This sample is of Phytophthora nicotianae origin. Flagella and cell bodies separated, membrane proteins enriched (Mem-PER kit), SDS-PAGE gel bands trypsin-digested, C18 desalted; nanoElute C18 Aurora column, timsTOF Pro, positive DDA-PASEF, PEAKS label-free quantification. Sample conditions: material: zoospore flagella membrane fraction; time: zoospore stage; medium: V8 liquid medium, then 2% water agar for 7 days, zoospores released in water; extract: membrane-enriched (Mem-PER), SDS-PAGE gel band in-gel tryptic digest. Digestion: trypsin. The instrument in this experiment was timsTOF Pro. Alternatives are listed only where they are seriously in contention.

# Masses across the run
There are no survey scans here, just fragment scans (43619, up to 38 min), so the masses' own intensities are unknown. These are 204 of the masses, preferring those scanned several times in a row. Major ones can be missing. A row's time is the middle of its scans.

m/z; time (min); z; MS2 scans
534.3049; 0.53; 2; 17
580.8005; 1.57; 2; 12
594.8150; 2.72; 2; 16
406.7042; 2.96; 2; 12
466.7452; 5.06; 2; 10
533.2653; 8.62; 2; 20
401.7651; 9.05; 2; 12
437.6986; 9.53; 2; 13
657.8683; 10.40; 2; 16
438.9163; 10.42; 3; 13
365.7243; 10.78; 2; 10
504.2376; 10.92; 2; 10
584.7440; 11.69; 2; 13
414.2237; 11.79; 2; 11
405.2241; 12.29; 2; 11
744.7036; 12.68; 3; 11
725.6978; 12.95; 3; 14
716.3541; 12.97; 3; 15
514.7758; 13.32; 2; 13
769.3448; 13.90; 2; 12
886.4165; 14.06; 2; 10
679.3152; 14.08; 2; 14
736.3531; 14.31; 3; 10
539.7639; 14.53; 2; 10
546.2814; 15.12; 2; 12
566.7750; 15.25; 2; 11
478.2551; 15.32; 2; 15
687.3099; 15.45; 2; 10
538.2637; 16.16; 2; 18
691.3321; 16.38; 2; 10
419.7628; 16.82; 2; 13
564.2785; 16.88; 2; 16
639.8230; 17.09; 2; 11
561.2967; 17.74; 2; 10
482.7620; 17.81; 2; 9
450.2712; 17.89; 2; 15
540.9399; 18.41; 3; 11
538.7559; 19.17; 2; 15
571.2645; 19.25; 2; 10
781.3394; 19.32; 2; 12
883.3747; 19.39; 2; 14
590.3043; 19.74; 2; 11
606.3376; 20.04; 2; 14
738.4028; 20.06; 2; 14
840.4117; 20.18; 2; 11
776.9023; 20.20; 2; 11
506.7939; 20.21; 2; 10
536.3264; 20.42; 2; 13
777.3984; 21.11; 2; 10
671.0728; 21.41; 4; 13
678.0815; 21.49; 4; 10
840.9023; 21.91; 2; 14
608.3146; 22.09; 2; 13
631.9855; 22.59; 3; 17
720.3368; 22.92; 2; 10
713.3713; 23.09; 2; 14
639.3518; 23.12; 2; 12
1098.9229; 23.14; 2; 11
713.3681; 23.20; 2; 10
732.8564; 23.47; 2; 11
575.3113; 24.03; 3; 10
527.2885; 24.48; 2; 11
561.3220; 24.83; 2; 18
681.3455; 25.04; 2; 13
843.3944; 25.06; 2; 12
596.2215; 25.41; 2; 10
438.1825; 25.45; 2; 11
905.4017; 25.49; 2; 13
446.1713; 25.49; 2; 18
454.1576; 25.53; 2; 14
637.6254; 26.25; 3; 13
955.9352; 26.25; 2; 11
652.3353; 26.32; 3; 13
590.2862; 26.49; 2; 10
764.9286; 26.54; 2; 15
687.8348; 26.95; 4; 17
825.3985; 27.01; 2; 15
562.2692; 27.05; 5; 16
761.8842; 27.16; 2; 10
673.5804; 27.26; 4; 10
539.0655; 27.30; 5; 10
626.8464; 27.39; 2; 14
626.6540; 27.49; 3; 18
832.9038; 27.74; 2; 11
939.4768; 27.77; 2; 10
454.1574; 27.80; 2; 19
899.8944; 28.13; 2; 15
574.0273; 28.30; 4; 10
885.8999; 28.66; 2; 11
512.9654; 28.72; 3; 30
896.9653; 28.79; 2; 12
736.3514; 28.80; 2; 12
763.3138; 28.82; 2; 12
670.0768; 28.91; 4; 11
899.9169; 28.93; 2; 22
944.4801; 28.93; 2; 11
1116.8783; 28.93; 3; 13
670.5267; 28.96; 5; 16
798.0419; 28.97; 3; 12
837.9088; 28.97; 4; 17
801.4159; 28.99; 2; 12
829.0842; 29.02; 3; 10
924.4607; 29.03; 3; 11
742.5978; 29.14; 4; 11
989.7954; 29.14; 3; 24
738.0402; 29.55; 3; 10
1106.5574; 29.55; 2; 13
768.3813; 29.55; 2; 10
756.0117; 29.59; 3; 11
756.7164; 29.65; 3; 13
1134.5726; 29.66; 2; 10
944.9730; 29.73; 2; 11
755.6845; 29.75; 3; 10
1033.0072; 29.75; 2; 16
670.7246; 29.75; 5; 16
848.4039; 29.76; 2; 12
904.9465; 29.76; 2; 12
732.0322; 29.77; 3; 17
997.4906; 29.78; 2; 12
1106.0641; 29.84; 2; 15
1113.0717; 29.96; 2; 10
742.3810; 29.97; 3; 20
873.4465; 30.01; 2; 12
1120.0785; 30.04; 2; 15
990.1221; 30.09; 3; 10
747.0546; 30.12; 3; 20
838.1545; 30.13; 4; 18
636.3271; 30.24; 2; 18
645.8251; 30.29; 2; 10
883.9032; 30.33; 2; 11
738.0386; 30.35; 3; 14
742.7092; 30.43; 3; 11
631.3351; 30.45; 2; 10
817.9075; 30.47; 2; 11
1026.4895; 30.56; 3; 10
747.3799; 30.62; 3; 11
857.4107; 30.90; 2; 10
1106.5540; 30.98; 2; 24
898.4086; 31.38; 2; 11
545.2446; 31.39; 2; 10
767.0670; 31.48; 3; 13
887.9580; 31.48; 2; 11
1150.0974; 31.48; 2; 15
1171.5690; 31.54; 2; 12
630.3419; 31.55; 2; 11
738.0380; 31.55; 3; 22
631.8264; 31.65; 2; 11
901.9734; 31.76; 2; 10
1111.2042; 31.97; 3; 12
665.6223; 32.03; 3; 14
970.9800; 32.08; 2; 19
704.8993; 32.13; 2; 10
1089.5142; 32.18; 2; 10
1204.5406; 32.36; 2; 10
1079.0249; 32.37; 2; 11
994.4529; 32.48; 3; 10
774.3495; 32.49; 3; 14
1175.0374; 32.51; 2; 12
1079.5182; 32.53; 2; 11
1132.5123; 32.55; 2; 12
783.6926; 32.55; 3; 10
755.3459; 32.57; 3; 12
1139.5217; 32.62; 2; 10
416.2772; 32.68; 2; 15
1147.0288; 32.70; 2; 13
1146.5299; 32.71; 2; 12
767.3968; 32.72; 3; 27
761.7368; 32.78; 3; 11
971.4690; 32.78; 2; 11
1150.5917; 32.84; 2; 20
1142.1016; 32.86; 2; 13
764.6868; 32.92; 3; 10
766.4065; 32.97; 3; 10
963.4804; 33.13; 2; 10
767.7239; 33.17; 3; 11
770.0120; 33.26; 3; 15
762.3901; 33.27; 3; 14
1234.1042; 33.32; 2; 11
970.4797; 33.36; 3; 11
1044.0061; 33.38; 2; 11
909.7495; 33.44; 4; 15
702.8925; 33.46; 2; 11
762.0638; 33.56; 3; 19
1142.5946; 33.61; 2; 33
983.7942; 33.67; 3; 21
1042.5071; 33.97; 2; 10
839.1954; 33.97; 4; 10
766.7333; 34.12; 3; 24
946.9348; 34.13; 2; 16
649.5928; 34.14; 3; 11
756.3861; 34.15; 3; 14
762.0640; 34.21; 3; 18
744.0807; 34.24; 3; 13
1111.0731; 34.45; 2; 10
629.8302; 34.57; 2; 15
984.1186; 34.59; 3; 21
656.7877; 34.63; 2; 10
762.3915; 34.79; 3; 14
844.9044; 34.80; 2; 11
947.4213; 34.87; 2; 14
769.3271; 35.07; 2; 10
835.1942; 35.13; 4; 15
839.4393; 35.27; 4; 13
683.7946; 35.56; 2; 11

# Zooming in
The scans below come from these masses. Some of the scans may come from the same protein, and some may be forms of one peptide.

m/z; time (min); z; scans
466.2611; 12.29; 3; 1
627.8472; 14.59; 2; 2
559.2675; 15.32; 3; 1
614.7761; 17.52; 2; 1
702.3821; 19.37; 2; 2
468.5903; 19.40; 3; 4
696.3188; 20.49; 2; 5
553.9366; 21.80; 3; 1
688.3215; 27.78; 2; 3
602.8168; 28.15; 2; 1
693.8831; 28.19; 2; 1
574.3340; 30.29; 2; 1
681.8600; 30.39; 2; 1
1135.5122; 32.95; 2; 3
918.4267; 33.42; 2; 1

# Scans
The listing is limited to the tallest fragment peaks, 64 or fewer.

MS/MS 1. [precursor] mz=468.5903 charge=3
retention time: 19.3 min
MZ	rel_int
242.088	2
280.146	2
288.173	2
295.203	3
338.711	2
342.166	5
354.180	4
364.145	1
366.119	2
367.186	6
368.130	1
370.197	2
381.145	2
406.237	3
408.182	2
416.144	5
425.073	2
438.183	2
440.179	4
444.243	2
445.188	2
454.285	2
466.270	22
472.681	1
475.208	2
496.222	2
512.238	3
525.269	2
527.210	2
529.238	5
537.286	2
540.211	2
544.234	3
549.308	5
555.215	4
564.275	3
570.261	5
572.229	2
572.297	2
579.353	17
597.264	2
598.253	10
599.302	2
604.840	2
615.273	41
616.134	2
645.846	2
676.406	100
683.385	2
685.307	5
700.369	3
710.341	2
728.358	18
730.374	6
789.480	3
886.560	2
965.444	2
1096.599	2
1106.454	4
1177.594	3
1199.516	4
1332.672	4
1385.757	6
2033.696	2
Fragment matches:
ion	m/z
y4+	466.270
y5+	579.353
y6+	676.406
y6++	338.711
y7+	789.480
b6+	615.273
b7+	728.358
b6-H2O+	597.264
b6-NH3+	598.253
b7-H2O+	710.341
a7+	700.369
internal-DEGN	416.144
Likeliest peptide: AKDEGNLPLVGYK
Confidence: 90%

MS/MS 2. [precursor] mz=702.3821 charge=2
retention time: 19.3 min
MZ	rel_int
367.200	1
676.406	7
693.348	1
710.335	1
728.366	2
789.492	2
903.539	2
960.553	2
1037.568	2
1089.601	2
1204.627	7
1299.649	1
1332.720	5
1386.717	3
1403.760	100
Same neutral mass as scan 1, at another charge and at about the same time. The peaks in common include scan 1's b7+, y6+ and y7+.
Fragment matches:
ion	m/z
y3+	367.200
y6+	676.406
y7+	789.492
y8+	903.539
y9+	960.553
y10+	1089.601
y11+	1204.627
y12+	1332.720
b7+	728.366
b10+	1037.568
precursor+	1403.760
Likeliest peptide: AKDEGNLPLVGYK
Confidence: 99%

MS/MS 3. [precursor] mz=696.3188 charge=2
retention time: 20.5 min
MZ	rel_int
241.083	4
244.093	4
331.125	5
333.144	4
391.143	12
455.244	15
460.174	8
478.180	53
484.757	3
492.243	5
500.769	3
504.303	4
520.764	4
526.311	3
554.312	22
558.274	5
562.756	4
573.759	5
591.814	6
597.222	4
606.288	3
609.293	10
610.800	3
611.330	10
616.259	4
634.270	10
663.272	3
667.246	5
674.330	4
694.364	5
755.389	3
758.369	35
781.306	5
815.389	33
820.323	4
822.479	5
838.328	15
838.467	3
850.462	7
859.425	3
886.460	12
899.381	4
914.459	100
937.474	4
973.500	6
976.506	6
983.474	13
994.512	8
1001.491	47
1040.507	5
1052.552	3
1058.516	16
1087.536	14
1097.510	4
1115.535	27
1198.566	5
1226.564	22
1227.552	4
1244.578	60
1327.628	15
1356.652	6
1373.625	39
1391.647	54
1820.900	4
Fragment matches:
ion	m/z
y4+	391.143
y5+	478.180
y7+	634.270
y8+	781.306
y9+	838.328
b4+	455.244
b5+	554.312
b6+	611.330
b7+	758.369
b8+	815.389
b9+	914.459
b10+	1001.491
b11+	1058.516
b12+	1115.535
b12++	558.274
b13+	1244.578
y5-H2O+	460.174
y7-H2O+	616.259
y9-H2O+	820.323
b9-CH4SO+	850.462
b10-H2O+	983.474
b10-H2O++	492.243
b11-CH4SO+	994.512
b11-H2O+	1040.507
b13-H2O+	1226.564
a9+	886.460
a10+	973.500
a12+	1087.536
internal-GGE	244.093
internal-SGGE	331.125
Likeliest peptide: GIHFVGM(ox)GVSGGEE
Confidence: 99%

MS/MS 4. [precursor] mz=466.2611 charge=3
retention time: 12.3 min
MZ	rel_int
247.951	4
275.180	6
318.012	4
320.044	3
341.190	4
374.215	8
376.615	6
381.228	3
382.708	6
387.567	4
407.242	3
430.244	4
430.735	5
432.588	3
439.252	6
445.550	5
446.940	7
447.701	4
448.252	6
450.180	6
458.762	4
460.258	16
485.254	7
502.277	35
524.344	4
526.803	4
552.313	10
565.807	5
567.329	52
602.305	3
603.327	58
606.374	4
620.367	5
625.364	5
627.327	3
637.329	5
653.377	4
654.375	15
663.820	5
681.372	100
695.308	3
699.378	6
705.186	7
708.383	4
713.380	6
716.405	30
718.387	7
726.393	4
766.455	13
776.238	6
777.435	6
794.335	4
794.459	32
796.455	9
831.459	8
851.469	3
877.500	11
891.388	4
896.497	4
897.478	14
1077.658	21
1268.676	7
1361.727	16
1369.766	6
Fragment matches:
ion	m/z
y3+	374.215
y4+	502.277
y5+	603.327
y6+	716.405
b5+	567.329
b6+	681.372
b6++	341.190
b7+	794.459
b8++	448.252
y4-NH3+	485.254
y6-NH3+	699.378
y11-H2O++	625.364
b3-H2O+	381.228
b7-NH3+	777.435
b8-H2O+	877.500
b8-H2O++	439.252
a6+	653.377
precursor-H2O+++	460.258
Likeliest peptide: ERLPANLTQAQR
Confidence: 90%

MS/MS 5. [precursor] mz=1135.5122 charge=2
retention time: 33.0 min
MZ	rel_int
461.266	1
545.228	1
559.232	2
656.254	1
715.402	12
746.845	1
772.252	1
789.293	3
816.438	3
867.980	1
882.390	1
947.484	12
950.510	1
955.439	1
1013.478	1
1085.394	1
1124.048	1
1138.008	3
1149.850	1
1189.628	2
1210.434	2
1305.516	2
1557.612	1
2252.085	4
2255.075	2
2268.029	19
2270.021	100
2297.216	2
Fragment matches:
ion	m/z
y7+	715.402
y8+	816.438
y9+	947.484
y11+	1189.628
b5+	559.232
b7+	789.293
b10+	1210.434
b6-H2O+	656.254
b7-NH3+	772.252
b11-H2O+	1305.516
Likeliest peptide: EQEATDDYEEIMTPLTAGEK
Confidence: 90%

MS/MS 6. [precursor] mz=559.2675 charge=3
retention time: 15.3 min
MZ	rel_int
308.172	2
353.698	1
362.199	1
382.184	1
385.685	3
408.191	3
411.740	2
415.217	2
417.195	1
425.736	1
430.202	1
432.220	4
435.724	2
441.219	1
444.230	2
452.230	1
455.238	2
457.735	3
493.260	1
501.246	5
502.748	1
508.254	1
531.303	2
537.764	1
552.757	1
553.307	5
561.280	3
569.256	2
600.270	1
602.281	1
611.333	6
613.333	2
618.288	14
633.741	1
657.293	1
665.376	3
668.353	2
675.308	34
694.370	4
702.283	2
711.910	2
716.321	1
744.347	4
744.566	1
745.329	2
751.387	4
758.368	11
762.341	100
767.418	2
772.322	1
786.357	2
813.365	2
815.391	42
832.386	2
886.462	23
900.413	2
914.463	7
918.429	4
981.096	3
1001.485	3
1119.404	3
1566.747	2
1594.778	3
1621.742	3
Against scan 3, this peptide measures about 284.16 Da heavier. The peaks in common include scan 3's b4+, b6+, b7+, b8+, b9+ and b10+. Moved by the same mass: that scan's y4+ to 675.308 (y7+ here), y5+ to 762.341 (y8+ here), y7+ to 918.429 (y10+ here).
Fragment matches:
ion	m/z
y4+	432.220
y6+	618.288
y7+	675.308
y8+	762.341
y10+	918.429
b3+	308.172
b4+	455.238
b6+	611.333
b7+	758.368
b8+	815.391
b8++	408.191
b9+	914.463
b9++	457.735
b10+	1001.485
b10++	501.246
y6-H2O+	600.270
y7-H2O+	657.293
y10-H2O+	900.413
y13-H2O++	602.281
y15-H2O++	744.347
b7-CH4SO+	694.370
b8-CH4SO+	751.387
a9+	886.462
Likeliest peptide: GIHFVGM(ox)GVSGGEEGAR
Confidence: 99%

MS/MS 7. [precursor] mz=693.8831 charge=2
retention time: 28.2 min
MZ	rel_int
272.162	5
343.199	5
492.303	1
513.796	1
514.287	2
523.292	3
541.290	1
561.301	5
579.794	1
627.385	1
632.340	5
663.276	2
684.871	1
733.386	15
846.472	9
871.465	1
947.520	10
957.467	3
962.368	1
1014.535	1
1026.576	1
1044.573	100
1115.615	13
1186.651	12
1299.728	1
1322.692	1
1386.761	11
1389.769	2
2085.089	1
Fragment matches:
ion	m/z
y5+	561.301
y6+	632.340
y7+	733.386
y8+	846.472
y9+	947.520
y10+	1044.573
y11+	1115.615
y12+	1186.651
y13+	1299.728
b3+	272.162
b4+	343.199
b6-H2O+	523.292
precursor+	1386.761
Likeliest peptide: SIAAPTITASLDAR
Confidence: 99%

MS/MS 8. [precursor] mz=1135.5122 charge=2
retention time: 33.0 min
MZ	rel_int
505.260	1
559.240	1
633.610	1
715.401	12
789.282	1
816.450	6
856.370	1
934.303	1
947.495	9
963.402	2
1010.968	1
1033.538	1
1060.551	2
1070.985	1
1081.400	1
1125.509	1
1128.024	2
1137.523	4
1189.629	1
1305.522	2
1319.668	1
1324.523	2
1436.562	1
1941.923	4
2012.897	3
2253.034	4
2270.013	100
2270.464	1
Same precursor as scan 5 and at about the same time. Shared peaks include scan 5's b5+, b7+, y7+, y8+, y9+ and y11+.
Fragment matches:
ion	m/z
y5+	505.260
y7+	715.401
y8+	816.450
y9+	947.495
y10+	1060.551
y11+	1189.629
y18+	2012.897
y19++	1070.985
b5+	559.240
b7+	789.282
b9+	1081.400
b11-H2O+	1305.522
b12-H2O+	1436.562
precursor+	2270.013
Likeliest peptide: EQEATDDYEEIMTPLTAGEK
Confidence: 99%

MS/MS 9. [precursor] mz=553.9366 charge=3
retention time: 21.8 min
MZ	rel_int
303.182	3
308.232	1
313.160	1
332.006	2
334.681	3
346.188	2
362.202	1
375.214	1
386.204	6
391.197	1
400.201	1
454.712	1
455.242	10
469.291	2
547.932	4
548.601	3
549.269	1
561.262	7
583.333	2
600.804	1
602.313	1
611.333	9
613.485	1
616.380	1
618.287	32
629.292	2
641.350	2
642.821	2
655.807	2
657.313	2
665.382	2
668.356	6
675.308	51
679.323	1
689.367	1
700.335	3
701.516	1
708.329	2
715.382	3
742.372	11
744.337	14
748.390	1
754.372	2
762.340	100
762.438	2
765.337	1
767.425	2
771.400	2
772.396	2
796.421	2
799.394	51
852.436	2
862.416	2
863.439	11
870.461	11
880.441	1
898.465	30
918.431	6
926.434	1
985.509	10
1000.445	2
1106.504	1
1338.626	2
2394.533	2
Compared with scan 6, the neutral mass is about 15.99 Da lighter. The peaks in common include scan 6's b4+, b6+, y6+, y7+, y8+ and y10+. Shifted by that mass, divided by the ion's charge: that scan's b7+ to 742.372, b8+ to 799.394, b8++ to 400.201, b9+ to 898.465.
Fragment matches:
ion	m/z
y3+	303.182
y5+	561.262
y6+	618.287
y7+	675.308
y8+	762.340
y10+	918.431
y12+	1106.504
b4+	455.242
b6+	611.333
b7+	742.372
b8+	799.394
b8++	400.201
b9+	898.465
b14++	679.323
y8-H2O+	744.337
b8-H2O++	391.197
a6+	583.333
a8+	771.400
precursor-H2O+++	547.932
Likeliest peptide: GIHFVGMGVSGGEEGAR
Confidence: 99%

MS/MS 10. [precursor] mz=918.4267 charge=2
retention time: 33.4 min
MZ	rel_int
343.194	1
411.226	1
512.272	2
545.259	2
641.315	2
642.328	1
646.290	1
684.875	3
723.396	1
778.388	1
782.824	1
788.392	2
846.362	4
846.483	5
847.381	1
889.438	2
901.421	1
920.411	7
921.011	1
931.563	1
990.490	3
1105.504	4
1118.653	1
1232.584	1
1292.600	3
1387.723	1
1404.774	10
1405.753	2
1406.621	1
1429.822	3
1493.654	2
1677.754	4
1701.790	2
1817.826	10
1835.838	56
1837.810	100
Fragment matches:
ion	m/z
y3+	411.226
y4+	512.272
y5+	641.315
y6+	788.392
y7+	889.438
y8+	990.490
y9+	1105.504
y10++	646.290
y11+	1406.621
y12+	1493.654
y14+	1677.754
b4+	343.194
b6+	545.259
b8+	846.362
precursor+	1835.838
Likeliest peptide: TGLASDWDTTFETYTK
Confidence: 90%

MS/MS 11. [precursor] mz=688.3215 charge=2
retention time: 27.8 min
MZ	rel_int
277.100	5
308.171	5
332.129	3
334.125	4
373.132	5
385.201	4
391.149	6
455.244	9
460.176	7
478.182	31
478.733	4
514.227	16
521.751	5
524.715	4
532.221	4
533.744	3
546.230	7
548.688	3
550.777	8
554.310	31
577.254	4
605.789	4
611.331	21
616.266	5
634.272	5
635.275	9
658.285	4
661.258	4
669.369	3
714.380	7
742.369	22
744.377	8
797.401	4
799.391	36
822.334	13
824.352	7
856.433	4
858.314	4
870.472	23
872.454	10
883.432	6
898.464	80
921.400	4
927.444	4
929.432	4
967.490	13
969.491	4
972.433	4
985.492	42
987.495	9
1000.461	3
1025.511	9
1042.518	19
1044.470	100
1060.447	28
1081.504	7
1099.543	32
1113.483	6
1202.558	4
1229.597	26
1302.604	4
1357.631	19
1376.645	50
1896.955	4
Compared with scan 3, the neutral mass is about 15.99 Da lighter. The peaks in common include scan 3's b4+, b5+, b6+, y4+, y5+ and y7+. Shifted by that mass: that scan's b7+ to 742.369, b8+ to 799.391, b9+ to 898.464, b10+ to 985.492, b11+ to 1042.518.
Fragment matches:
ion	m/z
y2+	277.100
y3+	334.125
y4+	391.149
y5+	478.182
y6+	577.254
y7+	634.272
y9+	822.334
y10+	921.400
b3+	308.171
b4+	455.244
b5+	554.310
b6+	611.331
b7+	742.369
b8+	799.391
b9+	898.464
b10+	985.492
b11+	1042.518
b11++	521.751
b12+	1099.543
y4-H2O+	373.132
y5-H2O+	460.176
y7-H2O+	616.266
b10-H2O+	967.490
b12-H2O+	1081.504
b13-H2O++	605.789
a7+	714.380
a9+	870.472
Likeliest peptide: GIHFVGMGVSGGEE
Confidence: 99%

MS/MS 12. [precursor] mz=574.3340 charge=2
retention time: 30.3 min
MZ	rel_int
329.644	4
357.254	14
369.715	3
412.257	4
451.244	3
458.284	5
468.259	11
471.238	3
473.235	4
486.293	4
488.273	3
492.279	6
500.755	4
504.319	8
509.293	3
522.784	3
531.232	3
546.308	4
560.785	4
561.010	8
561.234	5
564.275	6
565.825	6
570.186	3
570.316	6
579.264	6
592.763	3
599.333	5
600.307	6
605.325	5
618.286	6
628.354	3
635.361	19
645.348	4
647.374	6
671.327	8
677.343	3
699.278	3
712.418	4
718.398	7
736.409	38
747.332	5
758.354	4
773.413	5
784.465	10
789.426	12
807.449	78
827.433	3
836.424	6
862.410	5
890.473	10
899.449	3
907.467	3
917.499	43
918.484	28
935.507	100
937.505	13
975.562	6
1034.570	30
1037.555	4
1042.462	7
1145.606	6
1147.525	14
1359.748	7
Fragment matches:
ion	m/z
y3+	357.254
y4+	504.319
y5+	635.361
y6+	736.409
y7+	807.449
y8+	935.507
y8++	468.259
y9+	1034.570
b4+	412.257
y6-H2O+	718.398
y7-H2O+	789.426
y8-H2O+	917.499
y8-NH3+	918.484
b7-H2O+	773.413
precursor-NH3++	565.825
Likeliest peptide: LVQATMFPLK
Confidence: 99%

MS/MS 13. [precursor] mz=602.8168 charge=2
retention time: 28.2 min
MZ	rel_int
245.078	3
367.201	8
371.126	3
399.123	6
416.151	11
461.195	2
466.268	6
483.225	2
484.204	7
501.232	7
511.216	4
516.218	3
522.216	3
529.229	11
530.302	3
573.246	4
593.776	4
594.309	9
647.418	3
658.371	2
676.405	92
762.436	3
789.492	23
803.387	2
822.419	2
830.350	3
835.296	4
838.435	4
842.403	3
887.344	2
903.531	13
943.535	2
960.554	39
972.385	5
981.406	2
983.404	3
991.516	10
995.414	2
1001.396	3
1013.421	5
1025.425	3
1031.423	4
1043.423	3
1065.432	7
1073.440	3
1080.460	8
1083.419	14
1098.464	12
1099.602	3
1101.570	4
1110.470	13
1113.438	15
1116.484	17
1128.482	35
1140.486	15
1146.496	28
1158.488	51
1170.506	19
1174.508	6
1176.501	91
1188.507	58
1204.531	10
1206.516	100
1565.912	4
Compared with scan 1, the neutral mass is about 199.13 Da lighter. The peaks in common include scan 1's y4+, y6+ and y7+. Shifted by that mass: scan 1's b7+ to 529.229 (b5+ here).
Fragment matches:
ion	m/z
y3+	367.201
y4+	466.268
y6+	676.405
y7+	789.492
y8+	903.531
y9+	960.554
b2+	245.078
b5+	529.229
b8+	838.435
y9-NH3+	943.535
b5-H2O+	511.216
a5+	501.232
precursor-NH3++	594.309
internal-PLVGY	530.302
Likeliest peptide: DEGNLPLVGYK
Confidence: 99%

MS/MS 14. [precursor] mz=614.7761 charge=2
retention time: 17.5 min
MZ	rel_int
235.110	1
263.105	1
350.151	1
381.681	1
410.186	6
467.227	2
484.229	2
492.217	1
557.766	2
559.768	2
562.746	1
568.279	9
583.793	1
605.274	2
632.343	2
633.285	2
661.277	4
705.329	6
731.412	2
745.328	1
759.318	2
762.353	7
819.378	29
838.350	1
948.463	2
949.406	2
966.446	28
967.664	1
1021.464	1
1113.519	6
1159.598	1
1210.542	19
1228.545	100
Fragment matches:
ion	m/z
y3+	467.227
y4+	568.279
y5+	705.329
y6+	762.353
y6++	381.681
y7+	819.378
y7++	410.186
y8+	966.446
y9+	1113.519
b2+	263.105
b6+	661.277
y6-NH3+	745.328
y8-NH3+	949.406
a2+	235.110
a6+	633.285
precursor+	1228.545
Likeliest peptide: DFFGGHTYER
Confidence: 99%

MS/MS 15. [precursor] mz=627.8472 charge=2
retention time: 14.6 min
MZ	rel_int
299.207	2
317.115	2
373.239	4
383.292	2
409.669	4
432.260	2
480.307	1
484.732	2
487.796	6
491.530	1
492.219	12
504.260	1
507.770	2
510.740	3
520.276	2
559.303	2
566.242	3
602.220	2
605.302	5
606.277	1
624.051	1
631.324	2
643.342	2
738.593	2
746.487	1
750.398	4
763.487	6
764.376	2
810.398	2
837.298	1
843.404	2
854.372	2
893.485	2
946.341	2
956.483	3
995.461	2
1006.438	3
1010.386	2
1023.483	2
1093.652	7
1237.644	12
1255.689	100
Fragment matches: none made
Likeliest peptide: no confident match

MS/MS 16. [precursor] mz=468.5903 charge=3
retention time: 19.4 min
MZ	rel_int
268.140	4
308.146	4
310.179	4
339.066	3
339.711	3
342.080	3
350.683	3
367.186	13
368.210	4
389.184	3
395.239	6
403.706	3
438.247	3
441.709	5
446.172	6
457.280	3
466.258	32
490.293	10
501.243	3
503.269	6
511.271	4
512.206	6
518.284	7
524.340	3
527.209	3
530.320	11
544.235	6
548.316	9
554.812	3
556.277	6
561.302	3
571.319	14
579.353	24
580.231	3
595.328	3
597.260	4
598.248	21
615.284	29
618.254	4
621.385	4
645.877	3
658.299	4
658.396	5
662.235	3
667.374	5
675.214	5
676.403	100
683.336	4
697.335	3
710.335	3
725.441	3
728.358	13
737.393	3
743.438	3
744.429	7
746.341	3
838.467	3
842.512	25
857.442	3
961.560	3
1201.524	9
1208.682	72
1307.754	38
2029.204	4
The same precursor as scan 1 and at about the same time. The peaks in common include that scan's b6+, b7+, y4+, y5+ and y6+.
Fragment matches:
ion	m/z
y2+	310.179
y4+	466.258
y5+	579.353
y6+	676.403
b6+	615.284
b6++	308.146
b7+	728.358
b6-H2O+	597.260
b6-NH3+	598.248
b7-H2O+	710.335
Likeliest peptide: AKDEGNLPLVGYK
Confidence: 90%

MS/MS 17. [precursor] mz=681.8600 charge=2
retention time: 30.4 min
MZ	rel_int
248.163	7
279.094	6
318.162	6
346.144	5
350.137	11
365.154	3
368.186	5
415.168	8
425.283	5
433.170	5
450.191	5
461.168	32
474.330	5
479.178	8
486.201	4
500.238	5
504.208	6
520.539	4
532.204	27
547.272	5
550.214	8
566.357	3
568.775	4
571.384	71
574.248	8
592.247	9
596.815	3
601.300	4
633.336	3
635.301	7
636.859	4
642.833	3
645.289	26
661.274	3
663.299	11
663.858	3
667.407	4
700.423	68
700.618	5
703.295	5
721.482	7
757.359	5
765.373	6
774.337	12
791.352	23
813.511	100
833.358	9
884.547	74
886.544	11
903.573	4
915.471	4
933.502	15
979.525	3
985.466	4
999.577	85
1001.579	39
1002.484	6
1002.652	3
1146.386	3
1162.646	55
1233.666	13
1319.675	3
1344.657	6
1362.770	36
Fragment matches:
ion	m/z
y2+	248.163
y4+	474.330
y5+	571.384
y6+	700.423
y7+	813.511
y8+	884.547
y9+	999.577
y10+	1162.646
y11+	1233.666
b4+	479.178
b5+	550.214
b6+	663.299
b9+	1002.484
b3-H2O+	346.144
b4-H2O+	461.168
b5-H2O+	532.204
b6-H2O+	645.289
b7-H2O+	774.337
a6+	635.301
internal-AYD	350.137
Likeliest peptide: EAYDALEPIITK
Confidence: 99%

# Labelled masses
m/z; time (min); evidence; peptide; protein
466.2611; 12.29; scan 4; ERLPANLTQAQR; 6-phosphogluconate dehydrogenase, decarboxylating (W2LB39)
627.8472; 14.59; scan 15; no label; -
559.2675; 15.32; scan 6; GIHFVGM(ox)GVSGGEEGAR; 6-phosphogluconate dehydrogenase, decarboxylating (W2LB39)
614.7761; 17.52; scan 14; DFFGGHTYER; 6-phosphogluconate dehydrogenase, decarboxylating (W2LB39)
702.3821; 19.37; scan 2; AKDEGNLPLVGYK; 6-phosphogluconate dehydrogenase, decarboxylating (W2LB39)
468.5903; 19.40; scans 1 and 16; AKDEGNLPLVGYK; 6-phosphogluconate dehydrogenase, decarboxylating (W2LB39)
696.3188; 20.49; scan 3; GIHFVGM(ox)GVSGGEE; 6-phosphogluconate dehydrogenase, decarboxylating (W2LB39)
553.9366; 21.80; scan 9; GIHFVGMGVSGGEEGAR; 6-phosphogluconate dehydrogenase, decarboxylating (W2LB39)
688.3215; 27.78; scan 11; GIHFVGMGVSGGEE; 6-phosphogluconate dehydrogenase, decarboxylating (W2LB39)
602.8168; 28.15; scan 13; DEGNLPLVGYK; 6-phosphogluconate dehydrogenase, decarboxylating (W2LB39)
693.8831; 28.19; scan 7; SIAAPTITASLDAR; 6-phosphogluconate dehydrogenase, decarboxylating (W2LB39)
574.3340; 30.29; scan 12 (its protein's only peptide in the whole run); LVQATMFPLK; Endonuclease/exonuclease/phosphatase domain-containing protein (W2NZX4) (rests on one peptide)
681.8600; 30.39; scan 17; EAYDALEPIITK; 6-phosphogluconate dehydrogenase, decarboxylating (W2LB39)
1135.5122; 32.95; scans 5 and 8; EQEATDDYEEIMTPLTAGEK; Proteasome subunit beta type-1 (W2MD44)
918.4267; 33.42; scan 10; TGLASDWDTTFETYTK; Proteasome subunit beta type-1 (W2MD44)

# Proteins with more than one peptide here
- Scans 1, 2, 3, 4, 6, 7, 9, 11, 13, 14, 16 and 17: 8 peptides of 6-phosphogluconate dehydrogenase, decarboxylating (L917_08051, W2LB39). These scans cover residues 82-94, 158-174, 186-197, 314-327 and 474-495 of its 524 residues.
- Scans 5, 8 and 10: 2 peptides of Proteasome subunit beta type-1 (AM587_10009291, W2MD44). These scans cover residues 240-255 and 301-320 of its 359 residues.